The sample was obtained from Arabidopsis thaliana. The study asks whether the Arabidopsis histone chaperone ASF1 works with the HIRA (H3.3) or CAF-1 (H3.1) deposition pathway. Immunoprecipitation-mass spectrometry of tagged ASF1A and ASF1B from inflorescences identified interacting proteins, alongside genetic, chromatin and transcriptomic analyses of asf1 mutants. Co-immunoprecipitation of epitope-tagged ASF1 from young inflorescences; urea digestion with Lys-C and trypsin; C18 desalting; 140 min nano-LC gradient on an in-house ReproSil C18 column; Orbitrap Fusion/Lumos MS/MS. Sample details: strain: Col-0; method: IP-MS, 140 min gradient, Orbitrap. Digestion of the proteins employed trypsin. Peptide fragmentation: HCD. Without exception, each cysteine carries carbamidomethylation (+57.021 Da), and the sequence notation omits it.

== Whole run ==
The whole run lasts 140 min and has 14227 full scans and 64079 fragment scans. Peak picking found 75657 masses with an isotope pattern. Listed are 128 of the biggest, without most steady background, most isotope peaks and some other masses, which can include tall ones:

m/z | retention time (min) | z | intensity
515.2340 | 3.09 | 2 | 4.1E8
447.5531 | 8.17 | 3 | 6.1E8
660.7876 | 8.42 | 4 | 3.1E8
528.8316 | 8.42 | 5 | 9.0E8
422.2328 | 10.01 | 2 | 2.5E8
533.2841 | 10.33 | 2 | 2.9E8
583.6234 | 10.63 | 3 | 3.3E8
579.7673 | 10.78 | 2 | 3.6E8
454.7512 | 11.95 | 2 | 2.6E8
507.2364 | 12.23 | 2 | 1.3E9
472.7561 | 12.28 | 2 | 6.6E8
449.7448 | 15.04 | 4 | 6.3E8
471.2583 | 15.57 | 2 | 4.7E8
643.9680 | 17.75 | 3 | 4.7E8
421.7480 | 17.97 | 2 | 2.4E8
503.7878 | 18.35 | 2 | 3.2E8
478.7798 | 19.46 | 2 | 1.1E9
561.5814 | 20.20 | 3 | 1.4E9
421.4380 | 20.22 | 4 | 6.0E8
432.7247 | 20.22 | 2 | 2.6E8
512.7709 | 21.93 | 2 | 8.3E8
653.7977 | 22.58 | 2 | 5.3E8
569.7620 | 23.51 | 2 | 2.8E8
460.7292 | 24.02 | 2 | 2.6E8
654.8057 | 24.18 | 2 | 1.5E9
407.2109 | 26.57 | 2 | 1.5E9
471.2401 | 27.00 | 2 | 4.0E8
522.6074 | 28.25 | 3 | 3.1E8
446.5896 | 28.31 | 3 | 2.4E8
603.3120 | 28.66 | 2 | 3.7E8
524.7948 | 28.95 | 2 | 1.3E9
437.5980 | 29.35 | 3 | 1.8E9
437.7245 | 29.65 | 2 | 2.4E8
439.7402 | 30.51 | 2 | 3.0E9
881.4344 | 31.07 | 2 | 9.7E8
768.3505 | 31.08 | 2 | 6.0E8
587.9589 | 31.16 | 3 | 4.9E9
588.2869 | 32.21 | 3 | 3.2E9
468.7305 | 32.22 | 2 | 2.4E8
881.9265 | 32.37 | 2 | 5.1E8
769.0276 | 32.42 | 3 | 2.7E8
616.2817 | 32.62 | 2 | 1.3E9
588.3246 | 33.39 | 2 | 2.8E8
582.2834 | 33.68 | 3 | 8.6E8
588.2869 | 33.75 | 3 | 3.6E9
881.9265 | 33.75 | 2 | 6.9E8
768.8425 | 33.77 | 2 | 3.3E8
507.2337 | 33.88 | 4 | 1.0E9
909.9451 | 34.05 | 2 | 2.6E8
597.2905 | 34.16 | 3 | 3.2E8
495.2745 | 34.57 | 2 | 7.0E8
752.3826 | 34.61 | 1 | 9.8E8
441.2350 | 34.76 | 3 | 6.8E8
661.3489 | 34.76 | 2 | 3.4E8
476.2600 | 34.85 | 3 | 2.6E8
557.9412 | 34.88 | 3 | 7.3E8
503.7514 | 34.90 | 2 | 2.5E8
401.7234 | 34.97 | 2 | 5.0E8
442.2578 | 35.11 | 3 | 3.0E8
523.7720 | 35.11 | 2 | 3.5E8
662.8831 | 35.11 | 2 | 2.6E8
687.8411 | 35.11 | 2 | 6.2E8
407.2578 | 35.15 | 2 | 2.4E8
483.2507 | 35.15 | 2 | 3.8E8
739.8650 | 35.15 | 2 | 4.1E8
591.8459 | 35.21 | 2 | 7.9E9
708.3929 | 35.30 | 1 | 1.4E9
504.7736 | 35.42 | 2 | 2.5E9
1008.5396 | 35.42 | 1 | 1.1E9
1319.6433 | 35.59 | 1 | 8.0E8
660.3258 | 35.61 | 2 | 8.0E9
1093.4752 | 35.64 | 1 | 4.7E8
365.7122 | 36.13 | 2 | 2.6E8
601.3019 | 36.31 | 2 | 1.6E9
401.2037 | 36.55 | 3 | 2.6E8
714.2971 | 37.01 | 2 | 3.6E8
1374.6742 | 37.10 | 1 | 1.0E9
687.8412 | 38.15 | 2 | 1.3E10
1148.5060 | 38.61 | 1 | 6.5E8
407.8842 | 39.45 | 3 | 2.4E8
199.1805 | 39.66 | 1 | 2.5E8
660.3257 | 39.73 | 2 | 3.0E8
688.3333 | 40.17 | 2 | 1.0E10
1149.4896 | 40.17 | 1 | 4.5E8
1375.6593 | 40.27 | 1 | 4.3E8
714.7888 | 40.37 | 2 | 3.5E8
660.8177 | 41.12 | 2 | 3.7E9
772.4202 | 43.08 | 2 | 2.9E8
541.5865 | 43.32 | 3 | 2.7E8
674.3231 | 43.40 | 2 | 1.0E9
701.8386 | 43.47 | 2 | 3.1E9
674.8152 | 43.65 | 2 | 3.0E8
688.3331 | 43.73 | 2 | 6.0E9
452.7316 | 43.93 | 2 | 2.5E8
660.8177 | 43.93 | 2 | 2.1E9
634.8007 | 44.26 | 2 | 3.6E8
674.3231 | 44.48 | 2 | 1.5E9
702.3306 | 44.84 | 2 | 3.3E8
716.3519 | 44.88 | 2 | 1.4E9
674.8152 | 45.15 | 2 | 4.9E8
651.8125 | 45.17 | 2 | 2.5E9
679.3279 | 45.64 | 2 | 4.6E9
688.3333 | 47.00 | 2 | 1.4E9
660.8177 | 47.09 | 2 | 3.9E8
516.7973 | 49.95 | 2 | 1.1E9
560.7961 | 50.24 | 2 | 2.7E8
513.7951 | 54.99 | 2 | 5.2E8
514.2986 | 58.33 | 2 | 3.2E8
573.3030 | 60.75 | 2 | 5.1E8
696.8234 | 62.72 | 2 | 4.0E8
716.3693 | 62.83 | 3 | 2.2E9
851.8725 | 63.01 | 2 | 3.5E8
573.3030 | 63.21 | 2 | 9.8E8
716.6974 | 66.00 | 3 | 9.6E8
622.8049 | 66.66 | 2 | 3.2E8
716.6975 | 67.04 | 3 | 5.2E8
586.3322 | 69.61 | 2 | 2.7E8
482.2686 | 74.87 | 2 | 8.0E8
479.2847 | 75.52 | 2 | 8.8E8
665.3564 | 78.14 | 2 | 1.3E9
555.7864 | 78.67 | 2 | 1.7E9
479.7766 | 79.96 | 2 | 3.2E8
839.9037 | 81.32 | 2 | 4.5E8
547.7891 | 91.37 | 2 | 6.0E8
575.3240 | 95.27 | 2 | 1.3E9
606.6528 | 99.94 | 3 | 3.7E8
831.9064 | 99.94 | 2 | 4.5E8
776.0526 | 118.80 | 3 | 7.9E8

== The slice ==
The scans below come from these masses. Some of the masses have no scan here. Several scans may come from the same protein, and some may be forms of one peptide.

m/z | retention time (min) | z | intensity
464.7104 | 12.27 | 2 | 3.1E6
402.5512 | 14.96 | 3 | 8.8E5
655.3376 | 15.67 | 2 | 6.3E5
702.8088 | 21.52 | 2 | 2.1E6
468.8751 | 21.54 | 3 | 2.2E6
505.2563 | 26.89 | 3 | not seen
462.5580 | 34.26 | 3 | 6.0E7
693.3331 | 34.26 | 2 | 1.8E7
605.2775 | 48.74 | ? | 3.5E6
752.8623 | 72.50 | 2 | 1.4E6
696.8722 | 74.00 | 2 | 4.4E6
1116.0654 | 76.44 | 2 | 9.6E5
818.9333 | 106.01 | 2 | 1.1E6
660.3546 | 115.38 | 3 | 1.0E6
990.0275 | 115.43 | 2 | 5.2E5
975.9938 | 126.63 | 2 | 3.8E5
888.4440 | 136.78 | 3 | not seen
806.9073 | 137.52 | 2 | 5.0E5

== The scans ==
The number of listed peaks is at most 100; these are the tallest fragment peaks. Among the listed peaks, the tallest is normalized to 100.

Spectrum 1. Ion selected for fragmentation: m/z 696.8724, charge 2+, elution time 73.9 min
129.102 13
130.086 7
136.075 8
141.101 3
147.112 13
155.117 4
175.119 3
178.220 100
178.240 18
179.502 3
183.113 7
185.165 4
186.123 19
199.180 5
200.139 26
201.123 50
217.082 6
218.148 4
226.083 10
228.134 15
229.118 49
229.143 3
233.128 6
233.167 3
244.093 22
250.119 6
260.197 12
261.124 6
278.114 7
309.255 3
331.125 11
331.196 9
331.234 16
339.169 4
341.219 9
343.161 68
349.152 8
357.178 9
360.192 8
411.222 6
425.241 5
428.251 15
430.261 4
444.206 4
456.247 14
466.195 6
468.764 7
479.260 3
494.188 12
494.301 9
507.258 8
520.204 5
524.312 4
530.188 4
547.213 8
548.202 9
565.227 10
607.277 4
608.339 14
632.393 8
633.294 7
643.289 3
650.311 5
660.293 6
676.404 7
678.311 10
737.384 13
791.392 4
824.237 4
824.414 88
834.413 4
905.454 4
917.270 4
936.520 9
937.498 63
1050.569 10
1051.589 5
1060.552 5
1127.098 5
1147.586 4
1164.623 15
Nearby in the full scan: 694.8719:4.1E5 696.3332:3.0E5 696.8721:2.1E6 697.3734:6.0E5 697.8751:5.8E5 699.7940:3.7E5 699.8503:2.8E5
Candidates, best first:
* VENLISENYALK (confident)
Protein: DEAD-box ATP-dependent RNA helicase 27 (RH27, Q9SB89)
Peak identities: y1-H2O (129.102), y1-NH3 (130.086), imm. Y (136.075), y1 (147.112), int. NL-CO (200.139), a2 (201.123), int. SE (217.082), int. EN-H2O (226.083), int. NL (228.134), b2 (229.118), int. EN (244.093), int. NY-CO (250.119), y2 (260.197), int. NY (278.114), int. SEN (331.125), y3 (331.234), int. NLI (341.219), b3 (343.161), int. NYA (349.152), int. ENL (357.178), y6-H2O++ (360.192), a4 (428.251), int. ISEN (444.206), b4 (456.247), int. SENY (494.188), y4 (494.301), y5 (608.339), y6 (737.384), y7 (824.414), y8 (937.498), y10 (1164.623)

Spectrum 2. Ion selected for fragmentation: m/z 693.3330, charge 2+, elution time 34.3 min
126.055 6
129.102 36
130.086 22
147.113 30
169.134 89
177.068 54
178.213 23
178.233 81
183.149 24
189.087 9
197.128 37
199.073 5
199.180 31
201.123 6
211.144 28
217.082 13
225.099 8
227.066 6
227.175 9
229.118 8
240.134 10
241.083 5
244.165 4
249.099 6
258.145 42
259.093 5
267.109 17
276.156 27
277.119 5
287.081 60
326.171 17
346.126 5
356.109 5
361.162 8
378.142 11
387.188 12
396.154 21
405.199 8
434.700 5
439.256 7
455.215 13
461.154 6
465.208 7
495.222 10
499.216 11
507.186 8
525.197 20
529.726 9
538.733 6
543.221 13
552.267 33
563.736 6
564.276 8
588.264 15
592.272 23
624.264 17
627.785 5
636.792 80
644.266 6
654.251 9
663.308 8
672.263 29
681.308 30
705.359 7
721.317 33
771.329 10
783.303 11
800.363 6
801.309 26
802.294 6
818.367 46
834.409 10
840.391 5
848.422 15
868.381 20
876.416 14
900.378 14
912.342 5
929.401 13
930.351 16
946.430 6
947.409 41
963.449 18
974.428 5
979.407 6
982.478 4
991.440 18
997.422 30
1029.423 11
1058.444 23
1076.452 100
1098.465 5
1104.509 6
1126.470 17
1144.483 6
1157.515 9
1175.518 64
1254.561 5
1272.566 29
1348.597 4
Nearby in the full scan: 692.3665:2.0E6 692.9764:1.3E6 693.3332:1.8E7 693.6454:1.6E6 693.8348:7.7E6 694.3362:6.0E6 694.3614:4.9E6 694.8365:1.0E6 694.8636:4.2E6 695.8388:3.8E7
Candidates, best first:
* IPVEEHEFEEK (confident)
Protein: DEAD-box ATP-dependent RNA helicase 27 (RH27, Q9SB89)
Peak identities: y1-H2O (129.102), y1-NH3 (130.086), y1 (147.113), int. PV-CO (169.134), a2 (183.149), int. PV (197.128), int. VE-CO (201.123), b2 (211.144), int. VE (229.118), int. EE-H2O (241.083), int. EH-H2O (249.099), y2-H2O (258.145), int. EE (259.093), int. EH (267.109), y2 (276.156), int. EF (277.119), int. PVE (326.171), int. EEH-H2O (378.142), y3-H2O (387.188), int. EEH (396.154), y3 (405.199), b4 (439.256), int. PVEE (455.215), y7-H2O++ (465.208), int. VEEH (495.222), int. EEHE (525.197), y8-H2O++ (529.726), y8++ (538.733), int. EHEF (543.221), y4 (552.267), y9++ (588.264), int. PVEEH (592.272), y10-H2O++ (627.785), y10++ (636.792), y5 (681.308), b6 (705.359), int. PVEEHE (721.317), y6-H2O (800.363), y6 (818.367), b7 (834.409), y7-H2O (929.401), y7 (947.409), b8-H2O (963.449), y8-H2O (1058.444), y8 (1076.452), y9-H2O (1157.515), y9 (1175.518), y10-H2O (1254.561), y10 (1272.566)

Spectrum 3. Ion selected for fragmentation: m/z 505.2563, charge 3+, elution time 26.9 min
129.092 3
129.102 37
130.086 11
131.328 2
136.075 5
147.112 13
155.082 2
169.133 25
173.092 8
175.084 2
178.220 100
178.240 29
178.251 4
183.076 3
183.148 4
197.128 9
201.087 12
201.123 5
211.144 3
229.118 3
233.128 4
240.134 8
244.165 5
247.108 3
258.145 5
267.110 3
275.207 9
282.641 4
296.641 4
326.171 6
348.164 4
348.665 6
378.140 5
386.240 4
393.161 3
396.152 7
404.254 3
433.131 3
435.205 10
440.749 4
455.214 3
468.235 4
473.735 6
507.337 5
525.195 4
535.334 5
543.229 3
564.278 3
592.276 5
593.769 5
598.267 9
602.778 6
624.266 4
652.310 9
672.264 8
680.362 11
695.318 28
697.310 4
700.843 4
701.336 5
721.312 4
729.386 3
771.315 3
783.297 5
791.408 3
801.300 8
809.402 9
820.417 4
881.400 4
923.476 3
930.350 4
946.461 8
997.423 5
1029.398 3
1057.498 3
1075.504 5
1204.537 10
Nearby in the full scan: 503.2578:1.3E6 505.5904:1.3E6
Against scan 2, this peptide measures about 128.10 Da heavier. The peaks in common include scan 2's b2 and y1. Moved by the same mass: that scan's y2 to 404.254 (y3 here), y4 to 680.362 (y5 here), y5 to 809.402 (y6 here), y6 to 946.461 (y7 here), y7 to 1075.504 (y8 here).
Candidates, best first:
* IPVEEHEFEEKK (confident)
Protein: DEAD-box ATP-dependent RNA helicase 27 (RH27, Q9SB89)
Peak identities: y1-H2O (129.102), y1-NH3 (130.086), y1 (147.112), a2 (183.148), b2 (211.144), y4-H2O++ (258.145), y2 (275.207), int. PVE (326.171), int. EEH-H2O (378.140), y3-H2O (386.240), int. EEH (396.152), y3 (404.254), int. PVEE (455.214), y7++ (473.735), int. EEHE (525.195), int. PVEEH (592.276), y9-H2O++ (593.769), y9++ (602.778), y10++ (652.310), y5 (680.362), y11++ (700.843), int. PVEEHE (721.312), y6 (809.402), y7 (946.461), y8-H2O (1057.498), y8 (1075.504), y9 (1204.537)

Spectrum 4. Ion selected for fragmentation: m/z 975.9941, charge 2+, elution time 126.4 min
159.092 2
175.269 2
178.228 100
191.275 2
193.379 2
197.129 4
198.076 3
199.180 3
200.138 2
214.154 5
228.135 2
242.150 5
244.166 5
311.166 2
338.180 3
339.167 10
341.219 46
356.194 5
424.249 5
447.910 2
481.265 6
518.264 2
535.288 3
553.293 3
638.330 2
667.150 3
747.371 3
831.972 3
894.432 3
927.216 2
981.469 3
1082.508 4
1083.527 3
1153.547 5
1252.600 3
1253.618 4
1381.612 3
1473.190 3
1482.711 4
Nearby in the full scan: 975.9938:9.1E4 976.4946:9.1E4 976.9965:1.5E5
Candidates, best first:
* QLNLTEVATSFGFSDPPK (confident)
Protein: DEAD-box ATP-dependent RNA helicase 27 (RH27, Q9SB89)
Peak identities: a2 (214.154), b2 (242.150), y2 (244.166), b3-H2O (338.180), b3-NH3 (339.167), y3 (341.219), b3 (356.194), b5-NH3 (553.293), y7 (747.371), y8 (894.432), y9 (981.469), y10 (1082.508), y11 (1153.547), y14 (1482.711)

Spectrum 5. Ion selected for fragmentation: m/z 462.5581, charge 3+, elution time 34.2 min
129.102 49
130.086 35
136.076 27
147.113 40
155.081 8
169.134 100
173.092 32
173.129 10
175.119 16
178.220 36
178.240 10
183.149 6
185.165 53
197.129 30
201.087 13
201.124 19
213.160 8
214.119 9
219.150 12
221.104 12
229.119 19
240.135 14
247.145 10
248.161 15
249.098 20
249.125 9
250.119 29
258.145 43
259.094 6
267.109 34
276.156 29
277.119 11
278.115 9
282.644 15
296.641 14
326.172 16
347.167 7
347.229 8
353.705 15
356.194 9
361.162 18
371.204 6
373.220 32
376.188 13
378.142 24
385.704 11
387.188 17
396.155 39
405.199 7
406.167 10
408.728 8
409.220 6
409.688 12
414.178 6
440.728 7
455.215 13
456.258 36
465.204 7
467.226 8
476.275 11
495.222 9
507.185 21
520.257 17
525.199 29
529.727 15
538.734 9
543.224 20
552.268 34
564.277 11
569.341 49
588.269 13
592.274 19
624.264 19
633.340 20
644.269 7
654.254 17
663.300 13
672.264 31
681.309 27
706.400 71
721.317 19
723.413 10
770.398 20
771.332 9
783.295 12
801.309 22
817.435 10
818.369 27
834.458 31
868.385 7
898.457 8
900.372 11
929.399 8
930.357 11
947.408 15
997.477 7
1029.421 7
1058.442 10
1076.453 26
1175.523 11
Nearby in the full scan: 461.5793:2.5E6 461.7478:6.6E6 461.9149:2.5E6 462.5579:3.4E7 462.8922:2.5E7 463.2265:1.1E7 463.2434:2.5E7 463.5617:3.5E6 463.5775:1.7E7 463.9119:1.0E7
The same neutral mass as scan 2, at another charge and at about the same time. Shared peaks include that scan's y4, y5, y6, y7, y8, y8++, y9 and y9++.
Candidates, best first:
* IPVEEHEFEEK (confident)
Protein: DEAD-box ATP-dependent RNA helicase 27 (RH27, Q9SB89)
Peak identities: y1-H2O (129.102), y1-NH3 (130.086), y1 (147.113), a2 (183.149), y2-H2O (258.145), y2 (276.156), int. PVE (326.172), int. EEH-H2O (378.142), y3-H2O (387.188), int. EEH (396.155), y3 (405.199), y6++ (409.688), int. HEF (414.178), int. PVEE (455.215), y7-H2O++ (465.204), int. VEEH (495.222), y8-H2O++ (529.727), y8++ (538.734), int. EHEF (543.224), y4 (552.268), y9++ (588.269), int. PVEEH (592.274), y5-H2O (663.300), y5 (681.309), int. PVEEHE (721.317), y6 (818.369), y7-H2O (929.399), y7 (947.408), y8-H2O (1058.442), y8 (1076.453), y9 (1175.523)
Probably co-isolated: LVNYQHLM(+15.99)PTR, charge 3, m/z 463.24; its peaks: y1 (175.119), b2 (213.160), y3 (373.220), y4 (520.257), y5 (633.340), y6 (770.398), y7 (898.457)

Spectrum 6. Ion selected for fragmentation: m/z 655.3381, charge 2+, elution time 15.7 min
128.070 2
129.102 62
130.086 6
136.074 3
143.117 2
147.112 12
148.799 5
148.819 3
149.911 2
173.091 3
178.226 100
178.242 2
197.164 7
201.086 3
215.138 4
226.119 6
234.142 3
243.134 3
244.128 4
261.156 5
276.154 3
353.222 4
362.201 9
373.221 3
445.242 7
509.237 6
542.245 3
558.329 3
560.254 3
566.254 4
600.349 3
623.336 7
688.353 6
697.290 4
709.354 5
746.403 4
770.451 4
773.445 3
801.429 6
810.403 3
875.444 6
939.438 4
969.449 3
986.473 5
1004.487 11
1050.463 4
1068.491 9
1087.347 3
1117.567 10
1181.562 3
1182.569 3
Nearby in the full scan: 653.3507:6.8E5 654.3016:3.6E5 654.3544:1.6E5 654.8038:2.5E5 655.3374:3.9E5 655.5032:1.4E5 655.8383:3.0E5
Candidates, best first:
* KLEETSIM(+15.99)TNK (confident)
Protein: DEAD-box ATP-dependent RNA helicase 27 (RH27, Q9SB89)
Peak identities: y1-H2O (129.102), y1-NH3 (130.086), y1 (147.112), y2-NH3 (244.128), y2 (261.156), b3-H2O (353.222), y3 (362.201), y4-CH4SO (445.242), y4 (509.237), precursor-CH4SO++ (623.336), b6 (688.353), y6 (709.354), y7-CH4SO (746.403), b7 (801.429), y7 (810.403), y8-CH4SO (875.444), y8 (939.438), y9-CH4SO (1004.487), y9-H2O (1050.463), y9 (1068.491), y10-CH4SO (1117.567), y10 (1181.562), y10 13C (1182.569)

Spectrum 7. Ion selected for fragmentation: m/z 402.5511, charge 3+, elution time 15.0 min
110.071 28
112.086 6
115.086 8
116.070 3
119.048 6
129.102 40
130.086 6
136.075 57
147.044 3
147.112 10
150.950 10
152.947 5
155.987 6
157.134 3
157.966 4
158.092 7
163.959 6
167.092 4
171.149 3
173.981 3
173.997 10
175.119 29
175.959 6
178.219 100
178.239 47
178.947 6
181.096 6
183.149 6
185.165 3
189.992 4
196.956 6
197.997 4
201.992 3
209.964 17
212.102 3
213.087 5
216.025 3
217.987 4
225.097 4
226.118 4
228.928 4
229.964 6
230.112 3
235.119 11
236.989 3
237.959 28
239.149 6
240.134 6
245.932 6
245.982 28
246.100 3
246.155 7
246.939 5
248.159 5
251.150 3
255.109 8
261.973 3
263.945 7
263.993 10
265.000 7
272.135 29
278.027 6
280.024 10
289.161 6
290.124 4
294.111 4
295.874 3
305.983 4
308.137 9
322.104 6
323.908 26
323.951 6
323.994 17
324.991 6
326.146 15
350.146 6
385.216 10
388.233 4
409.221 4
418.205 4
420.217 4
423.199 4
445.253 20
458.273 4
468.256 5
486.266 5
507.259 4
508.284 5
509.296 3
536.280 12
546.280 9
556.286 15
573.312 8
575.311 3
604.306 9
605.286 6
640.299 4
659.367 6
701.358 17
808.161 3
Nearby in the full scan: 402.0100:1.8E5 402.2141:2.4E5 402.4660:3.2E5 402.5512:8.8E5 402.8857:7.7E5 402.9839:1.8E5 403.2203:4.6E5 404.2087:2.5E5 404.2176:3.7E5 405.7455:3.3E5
Candidates, best first:
* TSHPLPQGVNR (confident)
Protein: 30-kDa cleavage and polyadenylation specificity factor 30 (CPSF30, A9LNK9)
Peak identities: imm. H (110.071), imm. R-NH3 (112.086), y1-NH3 (158.092), y1 (175.119), b4++ (212.102), y2-NH3 (272.135), y2 (289.161), b3-H2O (308.137), b3 (326.146), y3 (388.233), b4 (423.199), y4 (445.253), b10-H2O++ (507.259), a5 (508.284), b5 (536.280), y5-NH3 (556.286), y5 (573.312)

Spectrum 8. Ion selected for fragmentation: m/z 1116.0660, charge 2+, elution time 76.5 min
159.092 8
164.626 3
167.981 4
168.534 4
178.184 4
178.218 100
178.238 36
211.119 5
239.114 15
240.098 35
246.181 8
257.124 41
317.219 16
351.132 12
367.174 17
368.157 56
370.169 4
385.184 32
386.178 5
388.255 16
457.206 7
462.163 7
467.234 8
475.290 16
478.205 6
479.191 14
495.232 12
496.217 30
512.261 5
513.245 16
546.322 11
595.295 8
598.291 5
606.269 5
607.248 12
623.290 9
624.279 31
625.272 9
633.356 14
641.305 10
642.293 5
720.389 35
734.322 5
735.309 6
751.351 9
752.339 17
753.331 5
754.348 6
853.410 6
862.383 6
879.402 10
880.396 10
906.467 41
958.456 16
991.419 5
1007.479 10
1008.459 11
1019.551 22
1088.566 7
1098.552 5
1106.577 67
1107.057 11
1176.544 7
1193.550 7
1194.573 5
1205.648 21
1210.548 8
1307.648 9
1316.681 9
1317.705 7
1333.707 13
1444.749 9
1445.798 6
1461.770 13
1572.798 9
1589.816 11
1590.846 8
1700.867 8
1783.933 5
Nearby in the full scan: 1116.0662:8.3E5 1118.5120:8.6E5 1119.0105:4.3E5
Candidates, best first:
* (-17.03)-QQQQQQQQFFLQRNRSR (probable)
Protein: Uncharacterized protein (AXX17_At4g01550, A0A178V0F5)
Peak identities: b2 (240.098), b3-NH3 (351.132), b3 (368.157), int. QQQ (385.184), b4-H2O (478.205), b4-NH3 (479.191), b4 (496.217), int. QQQQ (513.245), b5-H2O (606.269), b5-NH3 (607.248), b5 (624.279), b6-H2O (734.322), b6-NH3 (735.309), b6 (752.339), b7-H2O (862.383), b7 (880.396), b8-NH3 (991.419), b8 (1008.459), precursor-H2O++ (1107.057), y11-H2O (1461.770), y12-NH3 (1590.846)

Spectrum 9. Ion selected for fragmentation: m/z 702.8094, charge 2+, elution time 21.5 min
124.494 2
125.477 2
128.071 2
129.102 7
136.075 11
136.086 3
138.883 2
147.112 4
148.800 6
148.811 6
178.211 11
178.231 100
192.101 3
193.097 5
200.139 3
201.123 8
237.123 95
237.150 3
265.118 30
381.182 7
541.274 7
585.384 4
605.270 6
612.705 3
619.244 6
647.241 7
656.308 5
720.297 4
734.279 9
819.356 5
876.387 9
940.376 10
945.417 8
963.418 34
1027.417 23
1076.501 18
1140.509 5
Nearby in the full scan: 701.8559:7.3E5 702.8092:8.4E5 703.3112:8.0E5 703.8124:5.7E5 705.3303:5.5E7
Candidates, best first:
* TYISGYDSHSM(+15.99)K (confident)
Protein: DEAD-box ATP-dependent RNA helicase 27 (RH27, Q9SB89)
Peak identities: y1-H2O (129.102), imm. Y (136.075), y1 (147.112), int. IS (201.123), a2 (237.123), b2 (265.118), y3 (381.182), y5-CH4SO (541.274), y5 (605.270), y6 (720.297), y8-CH4SO (876.387), y8 (940.376), y9-CH4SO (963.418), y9 (1027.417), y10-CH4SO (1076.501), y10 (1140.509)

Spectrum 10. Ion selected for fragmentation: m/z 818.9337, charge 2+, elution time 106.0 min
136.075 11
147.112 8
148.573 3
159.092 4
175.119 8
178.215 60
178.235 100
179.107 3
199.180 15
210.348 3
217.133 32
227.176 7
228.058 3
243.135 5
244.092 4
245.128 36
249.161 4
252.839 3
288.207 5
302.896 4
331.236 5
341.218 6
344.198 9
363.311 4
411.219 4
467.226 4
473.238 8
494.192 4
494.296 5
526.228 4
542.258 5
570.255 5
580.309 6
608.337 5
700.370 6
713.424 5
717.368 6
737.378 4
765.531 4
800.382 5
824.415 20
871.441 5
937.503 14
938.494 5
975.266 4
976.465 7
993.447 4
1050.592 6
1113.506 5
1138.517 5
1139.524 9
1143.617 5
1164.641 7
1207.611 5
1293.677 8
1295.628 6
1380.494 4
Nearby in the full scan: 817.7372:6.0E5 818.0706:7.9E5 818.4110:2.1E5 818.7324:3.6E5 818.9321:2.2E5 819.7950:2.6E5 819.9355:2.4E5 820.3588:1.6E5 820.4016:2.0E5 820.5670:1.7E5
Against scan 1, this peptide measures about 244.12 Da heavier. The peaks in common include scan 1's y1, y3, y4, y5, y6, y7, y8 and y10. Shifted by that mass: that scan's b2 to 473.238 (b4 here), b4 to 700.370 (b6 here).
Candidates, best first:
* PFVENLISENYALK (confident)
Protein: DEAD-box ATP-dependent RNA helicase 27 (RH27, Q9SB89)
Peak identities: imm. Y (136.075), y1 (147.112), a2 (217.133), b2 (245.128), y3 (331.236), int. NLI (341.218), b3 (344.198), b4 (473.238), int. SENY (494.192), y4 (494.296), b5-NH3 (570.255), y5 (608.337), b6 (700.370), y6 (737.378), y7 (824.415), y8 (937.503), y9 (1050.592), y10 (1164.641), y11 (1293.677)

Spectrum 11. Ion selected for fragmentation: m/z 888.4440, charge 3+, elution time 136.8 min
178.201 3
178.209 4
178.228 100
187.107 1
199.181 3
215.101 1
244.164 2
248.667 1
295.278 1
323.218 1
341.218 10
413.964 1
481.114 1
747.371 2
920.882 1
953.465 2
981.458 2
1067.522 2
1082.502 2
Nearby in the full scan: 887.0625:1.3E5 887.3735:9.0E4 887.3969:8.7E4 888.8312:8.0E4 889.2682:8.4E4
Candidates, best first:
* DVFNVHQLNLTEVATSFGFSDPPK with an M+1 precursor (probable)
Protein: DEAD-box ATP-dependent RNA helicase 27 (RH27, Q9SB89)
Peak identities: a2 (187.107), b2 (215.101), y2 (244.164), y3 (341.218), y7 (747.371), b8 (953.465), y9 (981.458), b9 (1067.522), y10 (1082.502)

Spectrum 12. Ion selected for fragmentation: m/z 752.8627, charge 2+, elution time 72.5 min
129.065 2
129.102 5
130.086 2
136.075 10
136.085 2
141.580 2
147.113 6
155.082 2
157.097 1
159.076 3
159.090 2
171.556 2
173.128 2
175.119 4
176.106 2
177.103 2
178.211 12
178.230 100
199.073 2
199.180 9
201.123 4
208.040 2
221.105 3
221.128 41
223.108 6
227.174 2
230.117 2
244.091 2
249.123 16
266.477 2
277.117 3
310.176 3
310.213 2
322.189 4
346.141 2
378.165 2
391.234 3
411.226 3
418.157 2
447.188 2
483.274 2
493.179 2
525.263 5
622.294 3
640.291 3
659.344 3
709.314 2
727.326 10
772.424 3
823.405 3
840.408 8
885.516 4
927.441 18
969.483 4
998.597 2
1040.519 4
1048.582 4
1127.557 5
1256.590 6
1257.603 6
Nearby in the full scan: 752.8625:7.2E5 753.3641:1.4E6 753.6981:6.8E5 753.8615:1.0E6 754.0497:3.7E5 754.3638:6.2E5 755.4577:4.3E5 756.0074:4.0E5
Candidates, best first:
* TFESLSLSDNTYK (confident)
Protein: DEAD-box ATP-dependent RNA helicase 27 (RH27, Q9SB89)
Peak identities: y1-H2O (129.102), y1-NH3 (130.086), imm. Y (136.075), y1 (147.113), a2 (221.128), b2 (249.123), y2 (310.176), b3 (378.165), y3 (411.226), int. SDNT (418.157), b4-H2O (447.188), y4 (525.263), y5 (640.291), y6-H2O (709.314), y6 (727.326), y7 (840.408), y8 (927.441), y9 (1040.519), y10 (1127.557), y11 (1256.590), y11 13C (1257.603)

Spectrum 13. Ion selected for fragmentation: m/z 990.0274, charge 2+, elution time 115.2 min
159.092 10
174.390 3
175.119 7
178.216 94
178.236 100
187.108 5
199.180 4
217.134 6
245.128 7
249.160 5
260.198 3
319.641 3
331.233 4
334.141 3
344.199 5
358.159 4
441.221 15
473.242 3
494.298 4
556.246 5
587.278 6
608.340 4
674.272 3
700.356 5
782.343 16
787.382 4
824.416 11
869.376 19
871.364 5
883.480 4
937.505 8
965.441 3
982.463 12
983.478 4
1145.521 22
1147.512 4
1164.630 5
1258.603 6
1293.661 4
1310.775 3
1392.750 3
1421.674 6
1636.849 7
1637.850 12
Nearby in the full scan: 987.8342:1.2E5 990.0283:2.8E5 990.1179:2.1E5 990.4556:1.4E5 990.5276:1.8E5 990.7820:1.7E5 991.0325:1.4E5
Compared with scan 10, the neutral mass is about 342.19 Da heavier. The peaks in common include scan 10's y3, y4, y5, y7, y8, y10 and y11. Shifted by that mass: that scan's y9 to 1392.750 (y12 here).
Candidates, best first:
* DVKPFVENLISENYALK (probable)
Protein: DEAD-box ATP-dependent RNA helicase 27 (RH27, Q9SB89)
Peak identities: a2 (187.108), y2 (260.198), y3 (331.233), y4 (494.298), y5 (608.340), y7 (824.416), y8 (937.505), y10 (1164.630), y11 (1293.661), y12 (1392.750), y14 (1636.849), y14 13C (1637.850)

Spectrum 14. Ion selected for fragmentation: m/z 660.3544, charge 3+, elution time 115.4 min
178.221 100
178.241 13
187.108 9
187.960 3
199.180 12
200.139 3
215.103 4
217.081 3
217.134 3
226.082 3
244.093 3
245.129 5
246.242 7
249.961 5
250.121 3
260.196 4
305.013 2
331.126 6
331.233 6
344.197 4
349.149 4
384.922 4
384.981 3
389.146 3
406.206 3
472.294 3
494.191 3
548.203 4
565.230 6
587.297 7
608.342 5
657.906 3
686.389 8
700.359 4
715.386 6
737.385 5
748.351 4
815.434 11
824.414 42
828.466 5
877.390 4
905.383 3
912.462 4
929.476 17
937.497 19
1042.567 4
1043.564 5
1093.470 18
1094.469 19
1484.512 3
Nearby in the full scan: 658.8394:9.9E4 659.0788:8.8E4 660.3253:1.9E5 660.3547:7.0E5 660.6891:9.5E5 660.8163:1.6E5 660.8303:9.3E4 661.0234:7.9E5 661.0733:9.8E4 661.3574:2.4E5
Same neutral mass as scan 13, at another charge and at about the same time. The peaks in common include that scan's y2, y3, y5, y7 and y8.
Candidates, best first:
* DVKPFVENLISENYALK (confident)
Protein: DEAD-box ATP-dependent RNA helicase 27 (RH27, Q9SB89)
Peak identities: a2 (187.108), b2 (215.103), y2 (260.196), int. SEN (331.126), y3 (331.233), int. PFV (344.197), int. NYA (349.149), int. VKPF (472.294), int. SENY (494.191), y5 (608.342), b6 (686.389), y6 (737.385), b7 (815.434), y7 (824.414), b8-NH3 (912.462), b8 (929.476), y8 (937.497), b9 (1042.567), b9 13C (1043.564)

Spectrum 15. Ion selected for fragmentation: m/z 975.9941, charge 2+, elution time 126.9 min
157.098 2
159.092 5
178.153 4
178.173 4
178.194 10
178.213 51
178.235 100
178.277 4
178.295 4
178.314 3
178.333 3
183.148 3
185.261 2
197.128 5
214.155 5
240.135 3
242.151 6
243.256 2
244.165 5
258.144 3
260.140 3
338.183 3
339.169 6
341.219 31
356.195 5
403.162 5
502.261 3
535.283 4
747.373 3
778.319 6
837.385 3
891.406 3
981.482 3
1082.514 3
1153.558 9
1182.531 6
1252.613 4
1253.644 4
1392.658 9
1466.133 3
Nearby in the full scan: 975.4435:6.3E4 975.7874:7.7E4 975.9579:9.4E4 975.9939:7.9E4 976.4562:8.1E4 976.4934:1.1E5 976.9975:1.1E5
The same precursor as scan 4 and at about the same time. Shared peaks include that scan's b2, b3, y2, y3, y7, y9, y10 and y11.
Candidates, best first:
* QLNLTEVATSFGFSDPPK (confident)
Protein: DEAD-box ATP-dependent RNA helicase 27 (RH27, Q9SB89)
Peak identities: a2 (214.155), b2 (242.151), y2 (244.165), b3-H2O (338.183), b3-NH3 (339.169), y3 (341.219), b3 (356.195), y7 (747.373), y9 (981.482), y10 (1082.514), y11 (1153.558), y12 (1252.613)

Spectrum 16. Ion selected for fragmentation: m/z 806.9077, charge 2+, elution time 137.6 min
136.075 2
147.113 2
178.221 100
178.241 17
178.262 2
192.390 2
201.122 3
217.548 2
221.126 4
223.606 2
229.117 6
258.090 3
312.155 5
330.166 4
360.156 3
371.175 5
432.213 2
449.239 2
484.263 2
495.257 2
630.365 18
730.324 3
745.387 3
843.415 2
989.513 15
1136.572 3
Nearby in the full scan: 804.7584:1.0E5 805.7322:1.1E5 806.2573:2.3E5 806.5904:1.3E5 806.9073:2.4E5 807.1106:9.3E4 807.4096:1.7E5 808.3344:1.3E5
Candidates, best first:
* LDTFFPFDPCLLK (confident)
Protein: T5I8.4 protein (T5I8.4, Q9SA74)
Peak identities: y1 (147.113), a2 (201.122), b2 (229.117), b3-H2O (312.155), b3 (330.166), int. PFD (360.156), int. PCL (371.175), y8++ (495.257), y5 (630.365), int. PFDPCL (730.324), y6 (745.387), y8 (989.513), y9 (1136.572)

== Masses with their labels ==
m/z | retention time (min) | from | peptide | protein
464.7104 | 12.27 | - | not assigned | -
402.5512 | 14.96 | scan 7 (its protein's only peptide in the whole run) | TSHPLPQGVNR | CPSF30 (rests on one peptide)
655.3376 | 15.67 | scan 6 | KLEETSIM(+15.99)TNK | RH27
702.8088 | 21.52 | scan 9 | TYISGYDSHSM(+15.99)K | RH27
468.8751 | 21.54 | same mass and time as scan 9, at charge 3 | TYISGYDSHSM(+15.99)K | RH27
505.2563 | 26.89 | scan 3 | IPVEEHEFEEKK | RH27
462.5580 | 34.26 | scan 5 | IPVEEHEFEEK | RH27
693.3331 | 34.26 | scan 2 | IPVEEHEFEEK | RH27
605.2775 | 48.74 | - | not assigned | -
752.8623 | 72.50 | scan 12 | TFESLSLSDNTYK | RH27
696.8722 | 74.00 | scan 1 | VENLISENYALK | RH27
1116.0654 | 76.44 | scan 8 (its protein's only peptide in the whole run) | (-17.03)-QQQQQQQQFFLQRNRSR | Uncharacterized protein (A0A178V0F5) (rests on one peptide)
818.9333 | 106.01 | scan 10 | PFVENLISENYALK | RH27
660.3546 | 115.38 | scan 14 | DVKPFVENLISENYALK | RH27
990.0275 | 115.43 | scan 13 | DVKPFVENLISENYALK | RH27
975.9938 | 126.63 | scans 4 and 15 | QLNLTEVATSFGFSDPPK | RH27
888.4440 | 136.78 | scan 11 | DVFNVHQLNLTEVATSFGFSDPPK with an M+1 precursor | RH27
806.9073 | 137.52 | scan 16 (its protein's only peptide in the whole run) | LDTFFPFDPCLLK | T5I8.4 (rests on one peptide)

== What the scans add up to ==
- Scans 1, 2, 3, 4, 5, 6, 9, 10, 11, 12, 13, 14 and 15: 10 peptides of DEAD-box ATP-dependent RNA helicase 27 (RH27, Q9SB89). These scans cover residues 144-167, 521-532, 535-551 and 560-595 of its 633 residues.